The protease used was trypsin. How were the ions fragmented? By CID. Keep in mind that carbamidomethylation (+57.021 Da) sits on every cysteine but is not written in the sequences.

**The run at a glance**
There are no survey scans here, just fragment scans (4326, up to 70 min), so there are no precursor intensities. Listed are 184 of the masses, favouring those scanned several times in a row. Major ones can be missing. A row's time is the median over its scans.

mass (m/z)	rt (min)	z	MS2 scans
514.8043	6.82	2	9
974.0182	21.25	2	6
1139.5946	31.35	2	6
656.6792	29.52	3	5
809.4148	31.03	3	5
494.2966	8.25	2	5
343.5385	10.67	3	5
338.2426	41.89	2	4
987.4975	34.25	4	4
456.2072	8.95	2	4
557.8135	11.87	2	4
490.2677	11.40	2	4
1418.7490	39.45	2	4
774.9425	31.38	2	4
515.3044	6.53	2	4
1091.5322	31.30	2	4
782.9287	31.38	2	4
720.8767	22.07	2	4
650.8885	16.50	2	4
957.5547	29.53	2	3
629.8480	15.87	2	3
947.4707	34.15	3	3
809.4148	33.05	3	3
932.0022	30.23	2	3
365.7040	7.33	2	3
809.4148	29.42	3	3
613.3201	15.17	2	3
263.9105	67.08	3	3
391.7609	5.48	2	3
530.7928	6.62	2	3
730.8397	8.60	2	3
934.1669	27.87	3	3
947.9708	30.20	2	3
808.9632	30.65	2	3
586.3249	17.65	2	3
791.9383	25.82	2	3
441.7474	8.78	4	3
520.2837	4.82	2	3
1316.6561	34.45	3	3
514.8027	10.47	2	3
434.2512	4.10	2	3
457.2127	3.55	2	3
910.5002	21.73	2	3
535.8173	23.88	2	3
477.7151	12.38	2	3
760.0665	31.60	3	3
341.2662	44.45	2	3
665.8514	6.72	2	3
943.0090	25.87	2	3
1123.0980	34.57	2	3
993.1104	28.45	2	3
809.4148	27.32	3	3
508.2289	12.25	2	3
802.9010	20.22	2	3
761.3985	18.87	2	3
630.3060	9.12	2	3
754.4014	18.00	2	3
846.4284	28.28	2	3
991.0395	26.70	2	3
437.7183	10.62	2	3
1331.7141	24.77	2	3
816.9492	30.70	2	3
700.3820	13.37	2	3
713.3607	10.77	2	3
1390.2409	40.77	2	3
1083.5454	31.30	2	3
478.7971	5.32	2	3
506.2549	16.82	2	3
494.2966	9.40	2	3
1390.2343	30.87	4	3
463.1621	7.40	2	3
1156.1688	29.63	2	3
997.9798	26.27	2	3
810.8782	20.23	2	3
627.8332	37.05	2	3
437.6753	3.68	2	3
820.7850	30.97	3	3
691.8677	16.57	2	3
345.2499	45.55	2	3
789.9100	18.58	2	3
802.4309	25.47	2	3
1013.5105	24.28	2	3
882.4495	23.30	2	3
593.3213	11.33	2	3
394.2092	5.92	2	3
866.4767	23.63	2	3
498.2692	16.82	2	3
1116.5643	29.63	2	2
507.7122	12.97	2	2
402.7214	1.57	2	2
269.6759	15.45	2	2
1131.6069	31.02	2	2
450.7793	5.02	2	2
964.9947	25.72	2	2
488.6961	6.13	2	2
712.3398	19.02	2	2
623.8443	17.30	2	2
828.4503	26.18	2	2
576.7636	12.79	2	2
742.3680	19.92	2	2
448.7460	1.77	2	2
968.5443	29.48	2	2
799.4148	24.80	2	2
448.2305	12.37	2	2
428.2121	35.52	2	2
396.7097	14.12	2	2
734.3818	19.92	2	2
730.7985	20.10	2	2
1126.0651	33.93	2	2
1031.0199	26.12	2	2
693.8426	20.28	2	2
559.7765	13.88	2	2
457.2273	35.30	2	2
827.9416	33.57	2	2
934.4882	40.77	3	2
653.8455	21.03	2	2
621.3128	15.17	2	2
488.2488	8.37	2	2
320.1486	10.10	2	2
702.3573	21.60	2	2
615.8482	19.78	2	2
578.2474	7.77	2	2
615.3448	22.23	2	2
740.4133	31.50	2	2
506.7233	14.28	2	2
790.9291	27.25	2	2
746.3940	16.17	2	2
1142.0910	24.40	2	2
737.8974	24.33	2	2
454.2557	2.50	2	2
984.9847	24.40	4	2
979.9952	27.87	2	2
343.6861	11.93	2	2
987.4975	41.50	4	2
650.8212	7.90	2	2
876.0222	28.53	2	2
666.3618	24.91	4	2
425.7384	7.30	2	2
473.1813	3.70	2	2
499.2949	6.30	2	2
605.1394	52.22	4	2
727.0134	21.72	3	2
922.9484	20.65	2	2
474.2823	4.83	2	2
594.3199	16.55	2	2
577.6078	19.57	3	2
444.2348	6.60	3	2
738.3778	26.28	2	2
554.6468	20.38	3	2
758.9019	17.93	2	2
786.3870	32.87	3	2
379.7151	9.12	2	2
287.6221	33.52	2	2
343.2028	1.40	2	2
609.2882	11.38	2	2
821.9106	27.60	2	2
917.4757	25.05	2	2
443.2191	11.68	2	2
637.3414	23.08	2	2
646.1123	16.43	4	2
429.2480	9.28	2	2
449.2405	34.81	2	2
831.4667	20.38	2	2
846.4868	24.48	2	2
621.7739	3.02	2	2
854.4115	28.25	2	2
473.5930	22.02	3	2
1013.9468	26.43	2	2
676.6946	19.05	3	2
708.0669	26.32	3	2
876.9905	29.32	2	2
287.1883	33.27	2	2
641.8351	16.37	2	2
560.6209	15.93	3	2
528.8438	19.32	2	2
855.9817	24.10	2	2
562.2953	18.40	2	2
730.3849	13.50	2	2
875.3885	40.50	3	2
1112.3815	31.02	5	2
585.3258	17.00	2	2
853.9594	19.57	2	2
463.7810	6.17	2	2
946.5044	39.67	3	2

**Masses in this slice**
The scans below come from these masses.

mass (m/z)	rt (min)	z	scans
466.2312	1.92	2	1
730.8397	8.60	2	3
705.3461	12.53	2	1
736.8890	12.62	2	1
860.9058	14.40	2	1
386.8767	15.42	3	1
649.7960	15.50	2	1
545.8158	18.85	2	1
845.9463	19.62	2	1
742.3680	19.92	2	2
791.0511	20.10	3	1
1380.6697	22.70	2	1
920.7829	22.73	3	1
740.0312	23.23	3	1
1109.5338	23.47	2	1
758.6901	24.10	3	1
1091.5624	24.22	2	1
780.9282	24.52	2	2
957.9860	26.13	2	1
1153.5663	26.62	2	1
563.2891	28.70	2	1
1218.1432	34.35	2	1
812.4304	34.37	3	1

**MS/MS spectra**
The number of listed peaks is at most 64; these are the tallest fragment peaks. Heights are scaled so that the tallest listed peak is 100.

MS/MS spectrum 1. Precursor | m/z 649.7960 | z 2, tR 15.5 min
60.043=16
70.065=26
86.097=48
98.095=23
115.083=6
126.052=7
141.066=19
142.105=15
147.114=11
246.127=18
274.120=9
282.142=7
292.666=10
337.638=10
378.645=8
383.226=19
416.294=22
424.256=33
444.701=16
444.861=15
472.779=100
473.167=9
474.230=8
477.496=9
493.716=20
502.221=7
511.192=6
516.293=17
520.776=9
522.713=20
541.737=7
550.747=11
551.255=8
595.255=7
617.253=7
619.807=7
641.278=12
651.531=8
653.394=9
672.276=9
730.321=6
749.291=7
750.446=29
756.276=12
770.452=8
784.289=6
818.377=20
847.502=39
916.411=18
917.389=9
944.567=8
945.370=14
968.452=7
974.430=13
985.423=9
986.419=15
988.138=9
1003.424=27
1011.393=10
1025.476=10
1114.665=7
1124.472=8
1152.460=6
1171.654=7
Interpreted peaks: no ion series assigned
Suggested sequence: unknown

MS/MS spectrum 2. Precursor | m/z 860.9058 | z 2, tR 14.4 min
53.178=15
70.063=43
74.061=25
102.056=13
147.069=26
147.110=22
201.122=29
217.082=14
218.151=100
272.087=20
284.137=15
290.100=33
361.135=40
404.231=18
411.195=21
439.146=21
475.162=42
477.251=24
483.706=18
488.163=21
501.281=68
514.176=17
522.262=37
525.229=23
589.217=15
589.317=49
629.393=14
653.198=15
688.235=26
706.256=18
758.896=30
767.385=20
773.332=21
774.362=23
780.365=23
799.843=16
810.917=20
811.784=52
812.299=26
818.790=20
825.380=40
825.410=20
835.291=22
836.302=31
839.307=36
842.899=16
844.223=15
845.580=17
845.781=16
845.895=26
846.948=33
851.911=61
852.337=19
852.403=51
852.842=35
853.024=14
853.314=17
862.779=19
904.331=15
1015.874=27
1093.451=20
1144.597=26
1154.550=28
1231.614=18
Interpreted peaks: 147.110 y1, 218.151 y2, 404.231 y3, 501.281 y4, 1144.597 y10, 1231.614 y11, 290.100 b3, 361.135 b4, 706.256 b7, 835.291 b8, 201.122 y2-NH3, 272.087 b3-H2O, 688.235 b7-H2O, 904.331 b9-H2O, 851.911 precursor-H2O^2+, 852.403 precursor-NH3^2+, 70.063 Imm-P, 102.056 Imm-E
Suggested sequence: SSDAESEESLGKPWAK
P(correct): 99%

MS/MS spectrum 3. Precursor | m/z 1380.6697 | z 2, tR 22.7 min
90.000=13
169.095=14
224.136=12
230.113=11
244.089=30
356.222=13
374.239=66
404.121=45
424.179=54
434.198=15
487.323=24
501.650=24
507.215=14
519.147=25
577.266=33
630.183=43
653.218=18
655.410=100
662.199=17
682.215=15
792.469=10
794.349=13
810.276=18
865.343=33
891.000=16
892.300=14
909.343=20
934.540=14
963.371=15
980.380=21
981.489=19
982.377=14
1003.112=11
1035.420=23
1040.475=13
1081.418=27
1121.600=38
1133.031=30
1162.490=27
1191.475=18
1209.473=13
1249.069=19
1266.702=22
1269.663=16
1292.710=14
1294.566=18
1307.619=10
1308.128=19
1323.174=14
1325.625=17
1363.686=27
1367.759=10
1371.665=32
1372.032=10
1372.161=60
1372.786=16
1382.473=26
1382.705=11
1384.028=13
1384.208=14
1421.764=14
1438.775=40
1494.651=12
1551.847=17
Interpreted peaks: 374.239 y3, 487.323 y4, 655.410 y6, 792.469 y7, 934.540 y9, 1266.702 y12, 1367.759 y13, 1438.775 y14, 1551.847 y15, 891.000 y17^2+, 1121.600 y21^2+, 1323.174 y24^2+, 404.121 b3, 519.147 b4, 682.215 b5, 810.276 b6, 909.343 b7, 980.380 b8, 1081.418 b9, 1209.473 b10, 1494.651 b13, 1307.619 b24^2+, 1421.764 y14-NH3, 892.300 b7-NH3, 1191.475 b10-H2O, 1249.069 b23-H2O^2+, 1371.665 precursor-H2O^2+, 1372.161 precursor-NH3^2+, 169.095 int(PA), 230.113 int(TQ), 1308.128 b24^2+ isotope
Suggested sequence: DCQDYQVATQIATGQFAAHPAIQVK
P(correct): 99%

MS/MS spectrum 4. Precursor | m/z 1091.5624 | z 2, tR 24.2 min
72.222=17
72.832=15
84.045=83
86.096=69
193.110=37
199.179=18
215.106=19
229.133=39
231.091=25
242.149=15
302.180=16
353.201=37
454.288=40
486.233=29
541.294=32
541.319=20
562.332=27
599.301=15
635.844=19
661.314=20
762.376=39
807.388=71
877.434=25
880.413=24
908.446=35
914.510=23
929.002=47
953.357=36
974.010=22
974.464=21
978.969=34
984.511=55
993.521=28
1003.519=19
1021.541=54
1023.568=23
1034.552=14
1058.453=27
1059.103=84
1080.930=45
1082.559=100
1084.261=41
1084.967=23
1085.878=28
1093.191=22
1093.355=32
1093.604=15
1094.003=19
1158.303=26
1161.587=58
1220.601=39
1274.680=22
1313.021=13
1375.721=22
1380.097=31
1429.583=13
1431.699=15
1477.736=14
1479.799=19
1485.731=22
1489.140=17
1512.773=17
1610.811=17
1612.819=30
Interpreted peaks: 880.413 y8, 1161.587 y11, 1274.680 y12, 1375.721 y13, 1512.773 y14, 541.294 b5, 807.388 b7, 908.446 b8, 1021.541 b9, 1003.519 b9-H2O, 199.179 a2, 1082.559 precursor-H2O^2+, 84.045 Imm-E-H2O, 86.096 Imm-L/I
Suggested sequence: LLQADEHTLPIAADLMTSSR
P(correct): 90%

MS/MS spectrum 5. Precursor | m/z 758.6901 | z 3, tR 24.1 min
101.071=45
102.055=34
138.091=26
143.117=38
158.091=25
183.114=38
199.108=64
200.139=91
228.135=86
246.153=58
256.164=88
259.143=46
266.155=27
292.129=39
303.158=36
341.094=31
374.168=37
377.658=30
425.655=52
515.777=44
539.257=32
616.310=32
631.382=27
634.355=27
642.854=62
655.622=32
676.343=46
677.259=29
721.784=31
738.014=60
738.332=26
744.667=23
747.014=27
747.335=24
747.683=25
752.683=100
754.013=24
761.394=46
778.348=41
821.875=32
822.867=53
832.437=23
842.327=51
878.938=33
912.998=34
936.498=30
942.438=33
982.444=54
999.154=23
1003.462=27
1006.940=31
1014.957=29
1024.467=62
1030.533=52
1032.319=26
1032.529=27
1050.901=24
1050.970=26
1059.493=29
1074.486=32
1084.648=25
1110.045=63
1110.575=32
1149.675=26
Interpreted peaks: 246.153 y2, 303.158 y5^2+, 676.343 y6, 832.437 y8, 1030.533 y10, 515.777 y10^2+, 778.348 y14^2+, 821.875 y15^2+, 942.438 y17^2+, 228.135 b2, 158.091 y1-NH3, 1014.957 y18-H2O^2+, 374.168 b3-NH3, 101.071 a1, 200.139 a2, 752.683 precursor-H2O^3+, 102.055 Imm-E
Suggested sequence: QVYQISPFNEPTGVAVMEAR plus a calcium ion in place of two protons (+37.947 Da), site not determined
P(correct): 40%

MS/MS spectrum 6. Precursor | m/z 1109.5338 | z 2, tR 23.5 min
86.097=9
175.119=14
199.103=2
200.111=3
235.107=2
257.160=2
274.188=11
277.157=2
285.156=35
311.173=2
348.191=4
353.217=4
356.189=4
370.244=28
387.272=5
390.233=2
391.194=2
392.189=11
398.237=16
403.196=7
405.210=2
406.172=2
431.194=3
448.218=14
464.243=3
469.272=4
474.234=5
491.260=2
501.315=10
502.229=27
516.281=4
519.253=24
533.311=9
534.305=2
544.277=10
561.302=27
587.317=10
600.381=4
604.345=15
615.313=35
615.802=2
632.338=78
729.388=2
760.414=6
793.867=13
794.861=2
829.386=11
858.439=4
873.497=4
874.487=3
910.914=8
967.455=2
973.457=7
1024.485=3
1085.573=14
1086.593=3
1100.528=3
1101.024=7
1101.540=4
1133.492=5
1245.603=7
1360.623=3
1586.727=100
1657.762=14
Interpreted peaks: 175.119 y1, 274.188 y2, 387.272 y3, 501.315 y4, 600.381 y5, 760.414 y6, 873.497 y7, 1085.573 y9, 1245.603 y10, 1360.623 y11, 1586.727 y13, 793.867 y13^2+, 1657.762 y14, 829.386 y14^2+, 910.914 y15^2+, 967.455 y16^2+, 1024.485 y17^2+, 285.156 b3, 398.237 b4, 561.302 b5, 632.338 b6, 729.388 b7, 858.439 b8, 973.457 b9, 1133.492 b10, 370.244 y3-NH3, 544.277 b5-NH3, 615.313 b6-NH3, 257.160 a3, 533.311 a5, 604.345 a6, 1100.528 precursor-H2O^2+, 1101.024 precursor-NH3^2+, 235.107 int(YA), 348.191 int(IYA), 391.194 int(NIY), 448.218 int(GNIY), 86.097 Imm-L/I
Suggested sequence: IGNIYAPEDCPDLCVNIVR
P(correct): 99%

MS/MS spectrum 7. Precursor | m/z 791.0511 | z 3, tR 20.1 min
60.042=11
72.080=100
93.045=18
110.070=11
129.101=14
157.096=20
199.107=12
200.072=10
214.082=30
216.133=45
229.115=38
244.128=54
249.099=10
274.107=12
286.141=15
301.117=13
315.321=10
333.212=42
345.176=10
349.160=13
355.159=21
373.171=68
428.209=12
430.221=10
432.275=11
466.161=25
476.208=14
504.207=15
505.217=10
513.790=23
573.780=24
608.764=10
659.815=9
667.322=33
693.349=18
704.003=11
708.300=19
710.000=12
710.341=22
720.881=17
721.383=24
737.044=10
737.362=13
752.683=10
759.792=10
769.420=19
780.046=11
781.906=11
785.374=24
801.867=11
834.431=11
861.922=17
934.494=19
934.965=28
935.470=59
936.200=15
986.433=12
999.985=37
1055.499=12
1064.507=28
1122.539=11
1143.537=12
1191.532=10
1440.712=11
Interpreted peaks: 333.212 y3, 432.275 y4, 769.420 y7, 513.790 y10^2+, 999.985 y18^2+, 1064.507 y19^2+, 244.128 b3, 373.171 b4, 504.207 b5, 608.764 b11^2+, 801.867 b15^2+, 129.101 y1-H2O, 1055.499 y19-H2O^2+, 355.159 b4-H2O, 708.300 b13-NH3^2+, 216.133 a3, 345.176 a4, 785.374 precursor-NH3^3+, 157.096 int(GV), 229.115 int(VE), 286.141 int(GVE), 72.080 Imm-V, 110.070 Imm-H
Suggested sequence: SGVEMNSNIFHESGIEAHVSVK
P(correct): 90%

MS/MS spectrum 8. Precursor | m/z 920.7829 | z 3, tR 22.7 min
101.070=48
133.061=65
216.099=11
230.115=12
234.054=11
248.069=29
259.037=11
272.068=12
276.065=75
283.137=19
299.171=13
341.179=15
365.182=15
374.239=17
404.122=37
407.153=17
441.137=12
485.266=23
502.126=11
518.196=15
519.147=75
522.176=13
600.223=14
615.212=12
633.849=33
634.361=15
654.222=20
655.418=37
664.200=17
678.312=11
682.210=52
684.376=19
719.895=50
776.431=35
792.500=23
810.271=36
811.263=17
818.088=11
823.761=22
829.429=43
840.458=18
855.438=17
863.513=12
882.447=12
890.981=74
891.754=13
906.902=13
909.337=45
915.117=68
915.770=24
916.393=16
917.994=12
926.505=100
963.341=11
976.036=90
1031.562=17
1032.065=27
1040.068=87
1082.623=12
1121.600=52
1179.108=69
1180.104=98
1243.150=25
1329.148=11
Same neutral mass as scan 3, in a different charge state and at about the same time. The peaks in common include that scan's b4, b5, b6, b7, y3, y6, y17^2+ and y21^2+.
Interpreted peaks: 374.239 y3, 655.418 y6, 863.513 y8, 633.849 y12^2+, 684.376 y13^2+, 719.895 y14^2+, 776.431 y15^2+, 840.458 y16^2+, 890.981 y17^2+, 926.505 y18^2+, 976.036 y19^2+, 1040.068 y20^2+, 1121.600 y21^2+, 1179.108 y22^2+, 1243.150 y23^2+, 276.065 b2, 404.122 b3, 519.147 b4, 682.210 b5, 810.271 b6, 909.337 b7, 917.994 y18-NH3^2+, 1031.562 y20-NH3^2+, 502.126 b4-NH3, 664.200 b5-H2O, 963.341 b8-NH3, 248.069 a2, 654.222 a5, 915.117 precursor-NH3^3+, 230.115 int(TQ), 299.171 int(QVA), 407.153 int(QDY), 101.070 Imm-Q, 1032.065 y20-NH3^2+ isotope
Suggested sequence: DCQDYQVATQIATGQFAAHPAIQVK
P(correct): 99%

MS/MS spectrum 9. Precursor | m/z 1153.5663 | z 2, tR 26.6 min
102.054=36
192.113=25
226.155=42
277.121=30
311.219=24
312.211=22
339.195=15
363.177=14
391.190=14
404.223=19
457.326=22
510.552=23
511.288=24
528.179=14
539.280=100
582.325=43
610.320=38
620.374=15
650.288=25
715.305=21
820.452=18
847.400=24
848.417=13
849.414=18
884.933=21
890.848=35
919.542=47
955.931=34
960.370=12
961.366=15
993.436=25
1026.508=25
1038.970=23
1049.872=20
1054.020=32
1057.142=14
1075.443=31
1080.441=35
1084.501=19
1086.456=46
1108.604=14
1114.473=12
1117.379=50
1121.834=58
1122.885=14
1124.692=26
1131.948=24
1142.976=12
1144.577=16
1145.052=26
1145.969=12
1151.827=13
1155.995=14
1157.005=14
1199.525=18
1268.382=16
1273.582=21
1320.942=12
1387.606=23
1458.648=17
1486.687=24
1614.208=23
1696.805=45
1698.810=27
Interpreted peaks: 391.190 y3, 1086.456 y9, 1199.525 y10, 1387.606 y12, 1486.687 y13, 1696.805 y15, 539.280 b6, 610.320 b7, 820.452 b9, 919.542 b10, 511.288 a6, 582.325 a7, 1144.577 precursor-H2O^2+, 1145.052 precursor-NH3^2+, 102.054 Imm-E
Suggested sequence: AEGPAIAPLVSTLQSEGYMSER
P(correct): 90%

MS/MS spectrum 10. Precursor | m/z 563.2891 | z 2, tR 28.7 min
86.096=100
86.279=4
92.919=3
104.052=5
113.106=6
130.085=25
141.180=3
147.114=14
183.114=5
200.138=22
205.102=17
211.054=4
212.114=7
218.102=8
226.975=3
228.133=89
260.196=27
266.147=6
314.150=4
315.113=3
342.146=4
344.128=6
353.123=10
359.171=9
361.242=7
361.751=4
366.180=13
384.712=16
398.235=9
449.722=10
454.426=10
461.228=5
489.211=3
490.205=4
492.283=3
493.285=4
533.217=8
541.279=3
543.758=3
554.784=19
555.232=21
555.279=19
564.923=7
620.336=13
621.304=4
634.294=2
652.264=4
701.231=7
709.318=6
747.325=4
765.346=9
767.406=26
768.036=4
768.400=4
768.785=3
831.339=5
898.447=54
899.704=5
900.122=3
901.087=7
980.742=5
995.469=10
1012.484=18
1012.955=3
Interpreted peaks: 147.114 y1, 260.196 y2, 361.242 y3, 492.283 y4, 620.336 y5, 767.406 y6, 898.447 y7, 449.722 y7^2+, 1012.484 y8, 228.133 b2, 359.171 b3, 634.294 b5, 765.346 b6, 130.085 y1-NH3, 995.469 y8-NH3, 342.146 b3-NH3, 489.211 b4-NH3, 747.325 b6-H2O, 200.138 a2, 554.784 precursor-NH3^2+, 86.096 Imm-L/I, 104.052 Imm-M
Suggested sequence: LNMFQMTIK
P(correct): 90%

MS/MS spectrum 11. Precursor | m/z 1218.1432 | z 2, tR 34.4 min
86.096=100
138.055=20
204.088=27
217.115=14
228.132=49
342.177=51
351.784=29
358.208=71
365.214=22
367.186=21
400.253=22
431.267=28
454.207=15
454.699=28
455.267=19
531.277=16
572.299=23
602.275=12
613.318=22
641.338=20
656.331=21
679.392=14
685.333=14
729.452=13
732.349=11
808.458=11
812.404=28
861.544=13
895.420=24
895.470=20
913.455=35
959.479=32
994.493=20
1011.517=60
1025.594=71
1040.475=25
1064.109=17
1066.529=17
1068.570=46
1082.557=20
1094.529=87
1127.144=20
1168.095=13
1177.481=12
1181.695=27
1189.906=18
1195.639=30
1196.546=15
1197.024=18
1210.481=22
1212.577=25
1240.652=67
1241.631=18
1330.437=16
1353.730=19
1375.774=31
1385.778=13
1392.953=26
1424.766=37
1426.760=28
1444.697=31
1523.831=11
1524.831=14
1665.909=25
Interpreted peaks: 358.208 y3, 812.404 y7, 959.479 y8, 1240.652 y11, 1353.730 y12, 1424.766 y13, 1523.831 y14, 1665.909 y16, 228.132 b2, 342.177 b3, 455.267 b4, 641.338 b5, 1011.517 b9, 1082.557 b10, 1195.639 b11, 895.420 b8-NH3, 994.493 b9-NH3, 86.096 Imm-L/I, 1524.831 y14 isotope
Suggested sequence: NLNIWEAAVALPLAFHSVMPNK
P(correct): 99%

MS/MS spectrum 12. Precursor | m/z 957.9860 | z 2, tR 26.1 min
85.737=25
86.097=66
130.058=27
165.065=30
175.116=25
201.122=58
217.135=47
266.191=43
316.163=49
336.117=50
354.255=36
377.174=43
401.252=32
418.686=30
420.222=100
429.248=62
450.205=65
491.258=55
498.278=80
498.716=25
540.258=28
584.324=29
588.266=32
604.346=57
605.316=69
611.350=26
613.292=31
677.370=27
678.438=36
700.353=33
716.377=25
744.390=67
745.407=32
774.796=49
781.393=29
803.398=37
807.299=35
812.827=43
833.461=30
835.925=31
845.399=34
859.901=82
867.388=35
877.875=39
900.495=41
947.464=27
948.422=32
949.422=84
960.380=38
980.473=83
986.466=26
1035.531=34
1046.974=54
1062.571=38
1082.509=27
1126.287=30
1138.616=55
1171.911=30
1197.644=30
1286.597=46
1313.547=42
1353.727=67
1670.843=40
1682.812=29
Interpreted peaks: 420.222 y3, 491.258 y4, 604.346 y5, 1286.597 y11, 700.353 y12^2+, 1670.843 y15, 835.925 y15^2+, 316.163 b3, 429.248 b4, 744.390 b7, 498.278 b5-H2O, 611.350 b6-H2O, 217.135 a2, 86.097 Imm-L/I
Suggested sequence: MIALSIDSVEDHLAWSK
P(correct): 99%

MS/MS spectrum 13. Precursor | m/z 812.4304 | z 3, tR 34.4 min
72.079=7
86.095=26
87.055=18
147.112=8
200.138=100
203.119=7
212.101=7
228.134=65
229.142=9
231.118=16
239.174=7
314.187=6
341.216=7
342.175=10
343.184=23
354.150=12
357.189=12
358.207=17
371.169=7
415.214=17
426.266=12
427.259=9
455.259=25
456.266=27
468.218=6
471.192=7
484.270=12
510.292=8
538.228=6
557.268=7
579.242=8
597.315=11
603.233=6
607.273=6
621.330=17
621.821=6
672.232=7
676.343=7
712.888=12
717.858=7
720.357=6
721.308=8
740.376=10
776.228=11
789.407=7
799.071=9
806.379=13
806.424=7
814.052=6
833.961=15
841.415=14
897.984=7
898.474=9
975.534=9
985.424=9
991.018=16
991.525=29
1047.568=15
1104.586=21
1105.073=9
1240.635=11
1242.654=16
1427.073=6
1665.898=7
The same neutral mass as scan 11, in a different charge state and at about the same time. Shared peaks include that scan's b2, b3, b4, y3, y11 and y16.
Interpreted peaks: 147.112 y1, 358.207 y3, 1240.635 y11, 712.888 y13^2+, 1665.898 y16, 897.984 y17^2+, 991.018 y18^2+, 1047.568 y19^2+, 1104.586 y20^2+, 228.134 b2, 342.175 b3, 455.259 b4, 841.415 b7, 87.055 a1, 200.138 a2, 806.424 precursor-H2O^3+, 212.101 int(PN), 341.216 int(LNI), 72.079 Imm-V, 86.095 Imm-L/I, 991.525 y18^2+ isotope
Suggested sequence: NLNIWEAAVALPLAFHSVMPNK
P(correct): 90%

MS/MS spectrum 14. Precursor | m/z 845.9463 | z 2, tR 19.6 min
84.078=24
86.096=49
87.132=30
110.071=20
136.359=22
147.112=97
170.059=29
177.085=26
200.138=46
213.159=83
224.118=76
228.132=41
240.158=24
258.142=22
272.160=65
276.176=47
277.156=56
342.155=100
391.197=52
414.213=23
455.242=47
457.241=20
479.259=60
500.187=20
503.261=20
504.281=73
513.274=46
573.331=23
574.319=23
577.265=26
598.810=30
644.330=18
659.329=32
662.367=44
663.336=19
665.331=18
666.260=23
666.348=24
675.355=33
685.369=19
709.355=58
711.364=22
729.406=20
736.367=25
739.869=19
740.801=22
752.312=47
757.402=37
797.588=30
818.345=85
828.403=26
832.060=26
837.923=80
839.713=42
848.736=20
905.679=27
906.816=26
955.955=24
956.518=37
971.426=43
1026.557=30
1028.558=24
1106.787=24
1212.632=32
Interpreted peaks: 147.112 y1, 574.319 y5, 1026.557 y10, 1212.632 y11, 675.355 y12^2+, 739.869 y13^2+, 213.159 b2, 479.259 b4, 665.331 b5, 736.367 b6, 659.329 b12^2+, 258.142 y2-NH3, 666.348 y12-H2O^2+, 86.096 Imm-L/I, 110.071 Imm-H
Suggested sequence: VLEHWAGPNLAEVQK
P(correct): 99%

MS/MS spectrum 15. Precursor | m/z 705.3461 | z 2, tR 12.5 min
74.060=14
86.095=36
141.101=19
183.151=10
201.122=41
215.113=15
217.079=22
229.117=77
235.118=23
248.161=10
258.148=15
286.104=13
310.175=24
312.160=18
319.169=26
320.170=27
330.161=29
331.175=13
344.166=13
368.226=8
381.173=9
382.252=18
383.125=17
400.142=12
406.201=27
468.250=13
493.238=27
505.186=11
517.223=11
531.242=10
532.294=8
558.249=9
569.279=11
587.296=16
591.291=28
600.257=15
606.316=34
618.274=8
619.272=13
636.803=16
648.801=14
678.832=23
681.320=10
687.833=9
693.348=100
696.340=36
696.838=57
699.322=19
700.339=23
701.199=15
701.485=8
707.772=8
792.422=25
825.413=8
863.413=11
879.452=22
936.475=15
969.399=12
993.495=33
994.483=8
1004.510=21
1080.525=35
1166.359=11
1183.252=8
Interpreted peaks: 319.169 y3, 406.201 y4, 493.238 y5, 606.316 y6, 693.348 y7, 792.422 y8, 879.452 y9, 936.475 y10, 993.495 y11, 1080.525 y12, 591.291 y13^2+, 648.801 y14^2+, 229.117 b2, 330.161 b3, 531.242 b6, 618.274 b7, 215.113 y2-NH3, 312.160 b3-H2O, 600.257 b7-H2O, 699.322 b8-H2O, 201.122 a2, 696.340 precursor-H2O^2+, 696.838 precursor-NH3^2+, 74.060 Imm-T, 86.095 Imm-L/I
Suggested sequence: LDTSGGSVSLSSSGR
P(correct): 99%

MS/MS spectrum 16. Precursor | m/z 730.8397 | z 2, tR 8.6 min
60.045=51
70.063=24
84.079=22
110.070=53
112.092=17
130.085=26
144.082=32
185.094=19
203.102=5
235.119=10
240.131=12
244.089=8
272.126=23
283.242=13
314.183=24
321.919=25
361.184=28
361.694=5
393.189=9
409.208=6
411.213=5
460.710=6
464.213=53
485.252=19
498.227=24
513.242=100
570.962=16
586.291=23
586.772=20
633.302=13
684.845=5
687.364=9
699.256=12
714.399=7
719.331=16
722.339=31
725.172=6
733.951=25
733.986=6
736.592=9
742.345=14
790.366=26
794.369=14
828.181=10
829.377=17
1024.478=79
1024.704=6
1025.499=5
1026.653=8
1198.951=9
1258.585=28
Interpreted peaks: 361.184 y3, 719.331 y7, 790.366 y8, 464.213 y9^2+, 1024.478 y10, 1258.585 y12, 203.102 b2, 742.345 b7, 829.377 b8, 185.094 b2-H2O, 272.126 b3-H2O, 722.339 precursor-NH3^2+, 235.119 int(PH), 393.189 int(PHAS), 60.045 Imm-S, 70.063 Imm-P, 110.070 Imm-H
Suggested sequence: TTSFPHASAAEGER
P(correct): 99%

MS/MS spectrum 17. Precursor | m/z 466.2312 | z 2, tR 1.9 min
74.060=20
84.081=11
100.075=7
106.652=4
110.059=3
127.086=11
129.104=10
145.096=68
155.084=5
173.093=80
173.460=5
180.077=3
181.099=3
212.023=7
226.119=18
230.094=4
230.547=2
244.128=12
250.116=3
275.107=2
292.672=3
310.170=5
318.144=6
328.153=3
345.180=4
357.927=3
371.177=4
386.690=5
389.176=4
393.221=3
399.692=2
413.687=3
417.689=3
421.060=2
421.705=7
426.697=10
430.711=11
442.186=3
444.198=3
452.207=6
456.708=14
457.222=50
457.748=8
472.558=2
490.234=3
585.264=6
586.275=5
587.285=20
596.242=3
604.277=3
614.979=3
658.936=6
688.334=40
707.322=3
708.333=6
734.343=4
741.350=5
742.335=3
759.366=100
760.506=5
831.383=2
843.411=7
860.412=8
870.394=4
Interpreted peaks: 587.285 y4, 688.334 y5, 759.366 y6, 860.412 y7, 430.711 y7^2+, 173.093 b2, 244.128 b3, 345.180 b4, 129.104 y1-H2O, 741.350 y6-H2O, 742.335 y6-NH3, 371.177 y6-H2O^2+, 421.705 y7-H2O^2+, 155.084 b2-H2O, 226.119 b3-H2O, 490.234 b5-H2O, 604.277 b6-H2O, 145.096 a2, 457.222 precursor-H2O^2+, 74.060 Imm-T, 84.081 Imm-K-NH3
Suggested sequence: ATATYNYK
P(correct): 90%

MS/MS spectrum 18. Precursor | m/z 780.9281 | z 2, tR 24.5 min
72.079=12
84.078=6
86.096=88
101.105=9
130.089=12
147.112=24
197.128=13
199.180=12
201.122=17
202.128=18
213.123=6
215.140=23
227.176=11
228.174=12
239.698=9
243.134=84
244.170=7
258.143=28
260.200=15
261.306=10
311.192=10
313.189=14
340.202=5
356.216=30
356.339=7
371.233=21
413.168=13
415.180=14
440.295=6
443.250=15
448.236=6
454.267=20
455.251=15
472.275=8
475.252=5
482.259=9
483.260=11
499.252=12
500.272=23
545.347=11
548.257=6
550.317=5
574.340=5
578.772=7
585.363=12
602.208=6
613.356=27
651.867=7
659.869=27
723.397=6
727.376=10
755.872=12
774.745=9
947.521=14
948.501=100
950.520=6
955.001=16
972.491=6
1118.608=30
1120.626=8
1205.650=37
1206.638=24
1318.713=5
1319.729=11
Interpreted peaks: 147.112 y1, 260.200 y2, 948.501 y8, 1118.608 y10, 1205.650 y11, 1318.713 y12, 659.869 y12^2+, 243.134 b2, 356.216 b3, 443.250 b4, 500.272 b5, 613.356 b6, 130.089 y1-NH3, 482.259 b5-H2O, 215.140 a2, 472.275 a5, 585.363 a6, 199.180 int(LL-CO), 201.122 int(IS), 227.176 int(LL), 258.143 int(ISG), 413.168 int(PEN(deam)A), 86.096 Imm-L/I
Suggested sequence: LEISGLPEN(deam)AYLLK
P(correct): 90%

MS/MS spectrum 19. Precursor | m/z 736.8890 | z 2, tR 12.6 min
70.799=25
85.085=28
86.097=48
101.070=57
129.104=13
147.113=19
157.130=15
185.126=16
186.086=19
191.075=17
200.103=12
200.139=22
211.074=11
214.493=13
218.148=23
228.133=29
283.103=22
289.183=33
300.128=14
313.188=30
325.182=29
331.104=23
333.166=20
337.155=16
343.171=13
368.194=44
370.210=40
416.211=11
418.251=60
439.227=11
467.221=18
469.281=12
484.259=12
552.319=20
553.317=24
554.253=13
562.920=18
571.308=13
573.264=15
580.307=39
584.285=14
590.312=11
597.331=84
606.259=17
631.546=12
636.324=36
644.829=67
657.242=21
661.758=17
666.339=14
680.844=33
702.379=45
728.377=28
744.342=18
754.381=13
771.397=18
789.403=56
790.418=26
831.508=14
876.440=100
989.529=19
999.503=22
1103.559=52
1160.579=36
Interpreted peaks: 147.113 y1, 218.148 y2, 289.183 y3, 702.379 y7, 789.403 y8, 876.440 y9, 989.529 y10, 1103.559 y11, 1160.579 y12, 644.829 y13^2+, 185.126 b2, 313.188 b3, 370.210 b4, 484.259 b5, 597.331 b6, 771.397 b8, 200.139 y2-H2O, 636.324 y13-NH3^2+, 467.221 b5-NH3, 580.307 b6-NH3, 754.381 b8-NH3, 728.377 precursor-NH3^2+, 186.086 int(QG), 200.103 int(AQ), 228.133 int(NL), 300.128 int(QGN), 86.097 Imm-L/I, 101.070 Imm-Q
Suggested sequence: IAQGNLSSADVQAAK
P(correct): 99%

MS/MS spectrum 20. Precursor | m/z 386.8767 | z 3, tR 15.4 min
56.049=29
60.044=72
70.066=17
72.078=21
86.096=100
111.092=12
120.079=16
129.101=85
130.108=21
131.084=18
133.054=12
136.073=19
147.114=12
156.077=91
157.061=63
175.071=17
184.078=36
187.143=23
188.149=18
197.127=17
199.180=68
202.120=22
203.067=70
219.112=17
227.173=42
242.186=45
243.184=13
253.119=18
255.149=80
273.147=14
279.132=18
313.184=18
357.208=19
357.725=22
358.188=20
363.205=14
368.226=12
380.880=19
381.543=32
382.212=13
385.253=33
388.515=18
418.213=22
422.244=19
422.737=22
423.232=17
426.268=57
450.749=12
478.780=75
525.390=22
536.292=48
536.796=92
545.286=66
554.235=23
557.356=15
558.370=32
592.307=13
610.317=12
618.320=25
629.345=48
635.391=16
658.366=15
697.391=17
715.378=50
Interpreted peaks: 156.077 y1, 255.149 y2, 418.213 y3, 618.320 y5, 715.378 y6, 358.188 y6^2+, 422.244 y7^2+, 478.780 y8^2+, 536.292 y9^2+, 203.067 b2, 610.317 b6-H2O, 60.044 a1, 175.071 a2, 380.880 precursor-H2O^3+, 70.066 Imm-P, 72.078 Imm-V, 86.096 Imm-L/I, 136.073 Imm-Y
Suggested sequence: SDLKPSLYVH
P(correct): 99%

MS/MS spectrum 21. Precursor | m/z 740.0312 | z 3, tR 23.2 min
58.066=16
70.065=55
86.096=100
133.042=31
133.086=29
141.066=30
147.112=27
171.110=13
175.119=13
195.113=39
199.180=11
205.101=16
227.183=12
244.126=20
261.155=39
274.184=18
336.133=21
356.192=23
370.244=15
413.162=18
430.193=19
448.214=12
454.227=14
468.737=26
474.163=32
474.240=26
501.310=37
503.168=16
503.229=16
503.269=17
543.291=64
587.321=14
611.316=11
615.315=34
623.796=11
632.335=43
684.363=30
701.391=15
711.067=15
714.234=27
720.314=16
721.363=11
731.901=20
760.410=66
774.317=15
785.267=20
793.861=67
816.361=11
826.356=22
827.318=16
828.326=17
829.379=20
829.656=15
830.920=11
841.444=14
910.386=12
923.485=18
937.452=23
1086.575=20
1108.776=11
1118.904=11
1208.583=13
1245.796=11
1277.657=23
The same neutral mass as scan 6, in a different charge state and at about the same time. Recurring here: that scan's b6, y1, y2, y4, y6, y13^2+ and y14^2+.
Interpreted peaks: 175.119 y1, 274.184 y2, 501.310 y4, 760.410 y6, 543.291 y9^2+, 793.861 y13^2+, 829.379 y14^2+, 171.110 b2, 632.335 b6, 370.244 y3-NH3, 615.315 b6-NH3, 413.162 int(APED), 448.214 int(GNIY), 714.234 int(PEDCPD), 70.065 Imm-P, 86.096 Imm-L/I, 133.042 Imm-C(cam)
Suggested sequence: IGNIYAPEDCPDLCVNIVR
P(correct): 90%

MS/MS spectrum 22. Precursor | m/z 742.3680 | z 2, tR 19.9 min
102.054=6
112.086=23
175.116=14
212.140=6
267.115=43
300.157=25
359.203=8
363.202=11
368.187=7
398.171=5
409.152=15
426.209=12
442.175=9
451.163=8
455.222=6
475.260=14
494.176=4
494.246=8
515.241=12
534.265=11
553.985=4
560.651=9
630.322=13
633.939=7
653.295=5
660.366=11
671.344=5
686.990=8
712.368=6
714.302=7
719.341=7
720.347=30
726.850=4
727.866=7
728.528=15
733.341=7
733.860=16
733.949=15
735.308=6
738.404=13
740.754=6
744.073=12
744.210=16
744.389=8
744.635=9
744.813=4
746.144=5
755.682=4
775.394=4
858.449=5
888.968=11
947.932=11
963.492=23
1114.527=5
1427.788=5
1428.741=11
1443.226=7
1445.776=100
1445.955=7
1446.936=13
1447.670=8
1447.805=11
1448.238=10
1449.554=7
Interpreted peaks: no ion series assigned
Suggested sequence: not identified

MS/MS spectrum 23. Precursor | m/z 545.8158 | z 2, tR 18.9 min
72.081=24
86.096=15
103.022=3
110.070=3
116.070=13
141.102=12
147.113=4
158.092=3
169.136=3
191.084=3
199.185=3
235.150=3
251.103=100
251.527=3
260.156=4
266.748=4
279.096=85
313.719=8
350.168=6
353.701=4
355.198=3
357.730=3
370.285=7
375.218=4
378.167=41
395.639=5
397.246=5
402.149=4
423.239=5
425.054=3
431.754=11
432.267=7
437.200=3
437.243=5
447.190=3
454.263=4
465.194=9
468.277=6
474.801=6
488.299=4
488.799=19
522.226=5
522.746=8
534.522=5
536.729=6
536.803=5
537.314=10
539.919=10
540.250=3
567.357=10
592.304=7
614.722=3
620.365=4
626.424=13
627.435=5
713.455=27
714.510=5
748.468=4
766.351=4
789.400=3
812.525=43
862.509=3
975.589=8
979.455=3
Interpreted peaks: 147.113 y1, 626.424 y6, 313.719 y6^2+, 713.455 y7, 812.525 y8, 975.589 y9, 488.299 y9^2+, 279.096 b2, 378.167 b3, 465.194 b4, 447.190 b4-H2O, 251.103 a2, 350.168 a3, 536.803 precursor-H2O^2+, 355.198 int(SPVA), 72.081 Imm-V, 86.096 Imm-L/I
Suggested sequence: DYVSPVAIVK
P(correct): 75%

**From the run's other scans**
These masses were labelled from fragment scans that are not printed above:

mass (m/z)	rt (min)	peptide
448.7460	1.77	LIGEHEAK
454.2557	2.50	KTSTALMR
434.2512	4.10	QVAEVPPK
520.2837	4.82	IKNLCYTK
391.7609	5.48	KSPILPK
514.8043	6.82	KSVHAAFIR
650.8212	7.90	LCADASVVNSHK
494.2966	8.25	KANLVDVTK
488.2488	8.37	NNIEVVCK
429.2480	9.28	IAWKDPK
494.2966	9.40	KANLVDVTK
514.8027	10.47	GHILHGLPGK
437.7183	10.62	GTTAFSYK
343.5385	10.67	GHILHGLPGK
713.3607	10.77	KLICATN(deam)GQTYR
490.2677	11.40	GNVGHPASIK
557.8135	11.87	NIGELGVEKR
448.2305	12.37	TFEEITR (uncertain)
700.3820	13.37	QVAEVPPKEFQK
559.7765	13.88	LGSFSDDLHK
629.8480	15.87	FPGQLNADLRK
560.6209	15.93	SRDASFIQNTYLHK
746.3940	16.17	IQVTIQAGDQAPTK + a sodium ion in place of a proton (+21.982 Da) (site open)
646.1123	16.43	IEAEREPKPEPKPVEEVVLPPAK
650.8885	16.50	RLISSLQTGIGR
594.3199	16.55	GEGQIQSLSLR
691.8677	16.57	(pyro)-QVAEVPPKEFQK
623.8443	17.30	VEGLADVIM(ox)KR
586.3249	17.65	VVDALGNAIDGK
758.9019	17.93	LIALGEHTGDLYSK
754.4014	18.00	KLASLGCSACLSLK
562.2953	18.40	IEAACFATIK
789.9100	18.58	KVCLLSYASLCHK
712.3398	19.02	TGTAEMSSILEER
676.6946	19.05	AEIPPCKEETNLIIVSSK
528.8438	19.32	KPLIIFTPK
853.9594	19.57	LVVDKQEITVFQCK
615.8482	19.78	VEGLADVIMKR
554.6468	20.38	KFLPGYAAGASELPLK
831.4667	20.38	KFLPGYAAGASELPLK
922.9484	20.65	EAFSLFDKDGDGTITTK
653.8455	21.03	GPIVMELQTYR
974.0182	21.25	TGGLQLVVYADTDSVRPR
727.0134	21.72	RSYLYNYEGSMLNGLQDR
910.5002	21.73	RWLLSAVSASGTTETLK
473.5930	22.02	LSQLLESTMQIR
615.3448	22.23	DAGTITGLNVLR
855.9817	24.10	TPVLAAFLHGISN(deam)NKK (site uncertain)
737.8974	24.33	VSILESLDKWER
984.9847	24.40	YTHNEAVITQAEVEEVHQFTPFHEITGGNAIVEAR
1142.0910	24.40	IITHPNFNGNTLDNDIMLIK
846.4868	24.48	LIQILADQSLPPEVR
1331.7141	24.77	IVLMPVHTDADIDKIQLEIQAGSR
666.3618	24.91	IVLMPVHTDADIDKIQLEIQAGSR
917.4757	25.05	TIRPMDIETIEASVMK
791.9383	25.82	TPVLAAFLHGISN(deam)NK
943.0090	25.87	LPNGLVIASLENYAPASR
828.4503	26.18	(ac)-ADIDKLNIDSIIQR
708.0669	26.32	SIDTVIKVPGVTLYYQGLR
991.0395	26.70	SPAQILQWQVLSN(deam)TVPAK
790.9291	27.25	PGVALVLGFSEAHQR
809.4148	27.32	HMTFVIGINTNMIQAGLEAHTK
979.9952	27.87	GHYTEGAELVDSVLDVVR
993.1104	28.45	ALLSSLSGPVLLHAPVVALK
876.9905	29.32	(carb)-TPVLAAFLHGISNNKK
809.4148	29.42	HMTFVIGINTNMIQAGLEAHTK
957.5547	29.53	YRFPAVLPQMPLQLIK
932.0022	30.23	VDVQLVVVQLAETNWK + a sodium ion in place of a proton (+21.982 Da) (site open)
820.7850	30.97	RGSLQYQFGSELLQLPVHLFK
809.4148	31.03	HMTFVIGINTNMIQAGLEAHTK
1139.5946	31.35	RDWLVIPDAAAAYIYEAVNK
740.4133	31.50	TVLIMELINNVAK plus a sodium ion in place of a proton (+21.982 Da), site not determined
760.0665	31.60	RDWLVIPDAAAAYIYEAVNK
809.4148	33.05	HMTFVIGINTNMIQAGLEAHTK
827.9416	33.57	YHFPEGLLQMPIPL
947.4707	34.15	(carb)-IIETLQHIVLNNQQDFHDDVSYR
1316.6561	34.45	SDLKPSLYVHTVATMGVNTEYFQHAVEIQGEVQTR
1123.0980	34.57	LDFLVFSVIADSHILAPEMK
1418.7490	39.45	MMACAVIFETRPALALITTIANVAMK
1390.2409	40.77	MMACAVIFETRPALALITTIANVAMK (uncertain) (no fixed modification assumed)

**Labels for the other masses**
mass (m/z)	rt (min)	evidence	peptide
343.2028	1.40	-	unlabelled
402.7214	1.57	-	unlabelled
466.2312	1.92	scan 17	ATATYNYK
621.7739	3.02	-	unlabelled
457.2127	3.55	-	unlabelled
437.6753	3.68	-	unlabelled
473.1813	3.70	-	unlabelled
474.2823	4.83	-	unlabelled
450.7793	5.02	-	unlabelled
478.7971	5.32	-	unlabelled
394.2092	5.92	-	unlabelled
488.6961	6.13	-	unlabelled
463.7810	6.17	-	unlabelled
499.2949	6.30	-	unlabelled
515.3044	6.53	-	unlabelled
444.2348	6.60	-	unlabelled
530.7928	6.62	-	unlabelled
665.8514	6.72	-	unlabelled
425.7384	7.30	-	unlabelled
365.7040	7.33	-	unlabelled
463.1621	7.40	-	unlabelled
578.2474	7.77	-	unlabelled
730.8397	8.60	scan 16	TTSFPHASAAEGER
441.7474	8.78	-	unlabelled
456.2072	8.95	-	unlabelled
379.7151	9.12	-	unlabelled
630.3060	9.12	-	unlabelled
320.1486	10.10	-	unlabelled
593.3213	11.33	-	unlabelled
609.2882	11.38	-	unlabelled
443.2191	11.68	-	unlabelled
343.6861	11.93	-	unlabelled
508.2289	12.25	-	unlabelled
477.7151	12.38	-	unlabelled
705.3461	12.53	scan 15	LDTSGGSVSLSSSGR
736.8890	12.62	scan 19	IAQGNLSSADVQAAK
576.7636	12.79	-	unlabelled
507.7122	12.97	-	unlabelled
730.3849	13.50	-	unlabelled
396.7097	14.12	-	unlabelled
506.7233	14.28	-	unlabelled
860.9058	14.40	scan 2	SSDAESEESLGKPWAK
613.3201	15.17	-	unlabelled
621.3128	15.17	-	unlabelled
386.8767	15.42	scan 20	SDLKPSLYVH
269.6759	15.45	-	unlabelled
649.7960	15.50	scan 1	unlabelled
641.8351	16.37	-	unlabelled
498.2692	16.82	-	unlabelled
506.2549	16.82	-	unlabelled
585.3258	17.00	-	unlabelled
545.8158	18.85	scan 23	DYVSPVAIVK (uncertain)
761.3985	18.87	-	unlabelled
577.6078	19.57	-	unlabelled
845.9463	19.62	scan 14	VLEHWAGPNLAEVQK
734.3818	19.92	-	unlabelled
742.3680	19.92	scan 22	unlabelled
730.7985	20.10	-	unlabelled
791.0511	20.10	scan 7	SGVEMNSNIFHESGIEAHVSVK
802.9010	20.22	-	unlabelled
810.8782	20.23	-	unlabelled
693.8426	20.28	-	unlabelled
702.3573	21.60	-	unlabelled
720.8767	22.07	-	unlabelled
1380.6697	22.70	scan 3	DCQDYQVATQIATGQFAAHPAIQVK
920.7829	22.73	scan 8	DCQDYQVATQIATGQFAAHPAIQVK
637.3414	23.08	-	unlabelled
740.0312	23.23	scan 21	IGNIYAPEDCPDLCVNIVR
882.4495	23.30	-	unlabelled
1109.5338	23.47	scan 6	IGNIYAPEDCPDLCVNIVR
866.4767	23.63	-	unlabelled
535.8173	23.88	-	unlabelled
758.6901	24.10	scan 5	QVYQISPFNEPTGVAVMEAR and a calcium ion in place of two protons (+37.947 Da), position not fixed by the fragments (only a guess)
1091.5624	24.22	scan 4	LLQADEHTLPIAADLMTSSR
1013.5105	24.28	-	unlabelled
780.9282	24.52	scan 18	LEISGLPEN(deam)AYLLK
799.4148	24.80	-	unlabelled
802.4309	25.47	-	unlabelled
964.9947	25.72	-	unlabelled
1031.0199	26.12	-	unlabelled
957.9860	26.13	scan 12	MIALSIDSVEDHLAWSK
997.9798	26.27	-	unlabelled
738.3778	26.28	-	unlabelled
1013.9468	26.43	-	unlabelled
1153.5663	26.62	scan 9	AEGPAIAPLVSTLQSEGYMSER
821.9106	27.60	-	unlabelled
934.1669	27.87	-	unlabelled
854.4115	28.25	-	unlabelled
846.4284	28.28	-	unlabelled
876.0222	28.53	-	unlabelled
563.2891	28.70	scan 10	LNMFQMTIK
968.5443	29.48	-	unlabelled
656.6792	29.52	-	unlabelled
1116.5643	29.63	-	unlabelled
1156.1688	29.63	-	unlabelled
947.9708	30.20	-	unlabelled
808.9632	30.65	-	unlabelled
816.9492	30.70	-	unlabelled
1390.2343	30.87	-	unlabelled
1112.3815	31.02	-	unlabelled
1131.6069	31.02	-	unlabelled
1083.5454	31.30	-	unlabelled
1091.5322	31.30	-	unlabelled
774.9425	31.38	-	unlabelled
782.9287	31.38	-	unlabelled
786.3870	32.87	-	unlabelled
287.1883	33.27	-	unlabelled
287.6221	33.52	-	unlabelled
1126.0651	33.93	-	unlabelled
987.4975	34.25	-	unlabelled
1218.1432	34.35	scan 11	NLNIWEAAVALPLAFHSVMPNK
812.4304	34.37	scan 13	NLNIWEAAVALPLAFHSVMPNK
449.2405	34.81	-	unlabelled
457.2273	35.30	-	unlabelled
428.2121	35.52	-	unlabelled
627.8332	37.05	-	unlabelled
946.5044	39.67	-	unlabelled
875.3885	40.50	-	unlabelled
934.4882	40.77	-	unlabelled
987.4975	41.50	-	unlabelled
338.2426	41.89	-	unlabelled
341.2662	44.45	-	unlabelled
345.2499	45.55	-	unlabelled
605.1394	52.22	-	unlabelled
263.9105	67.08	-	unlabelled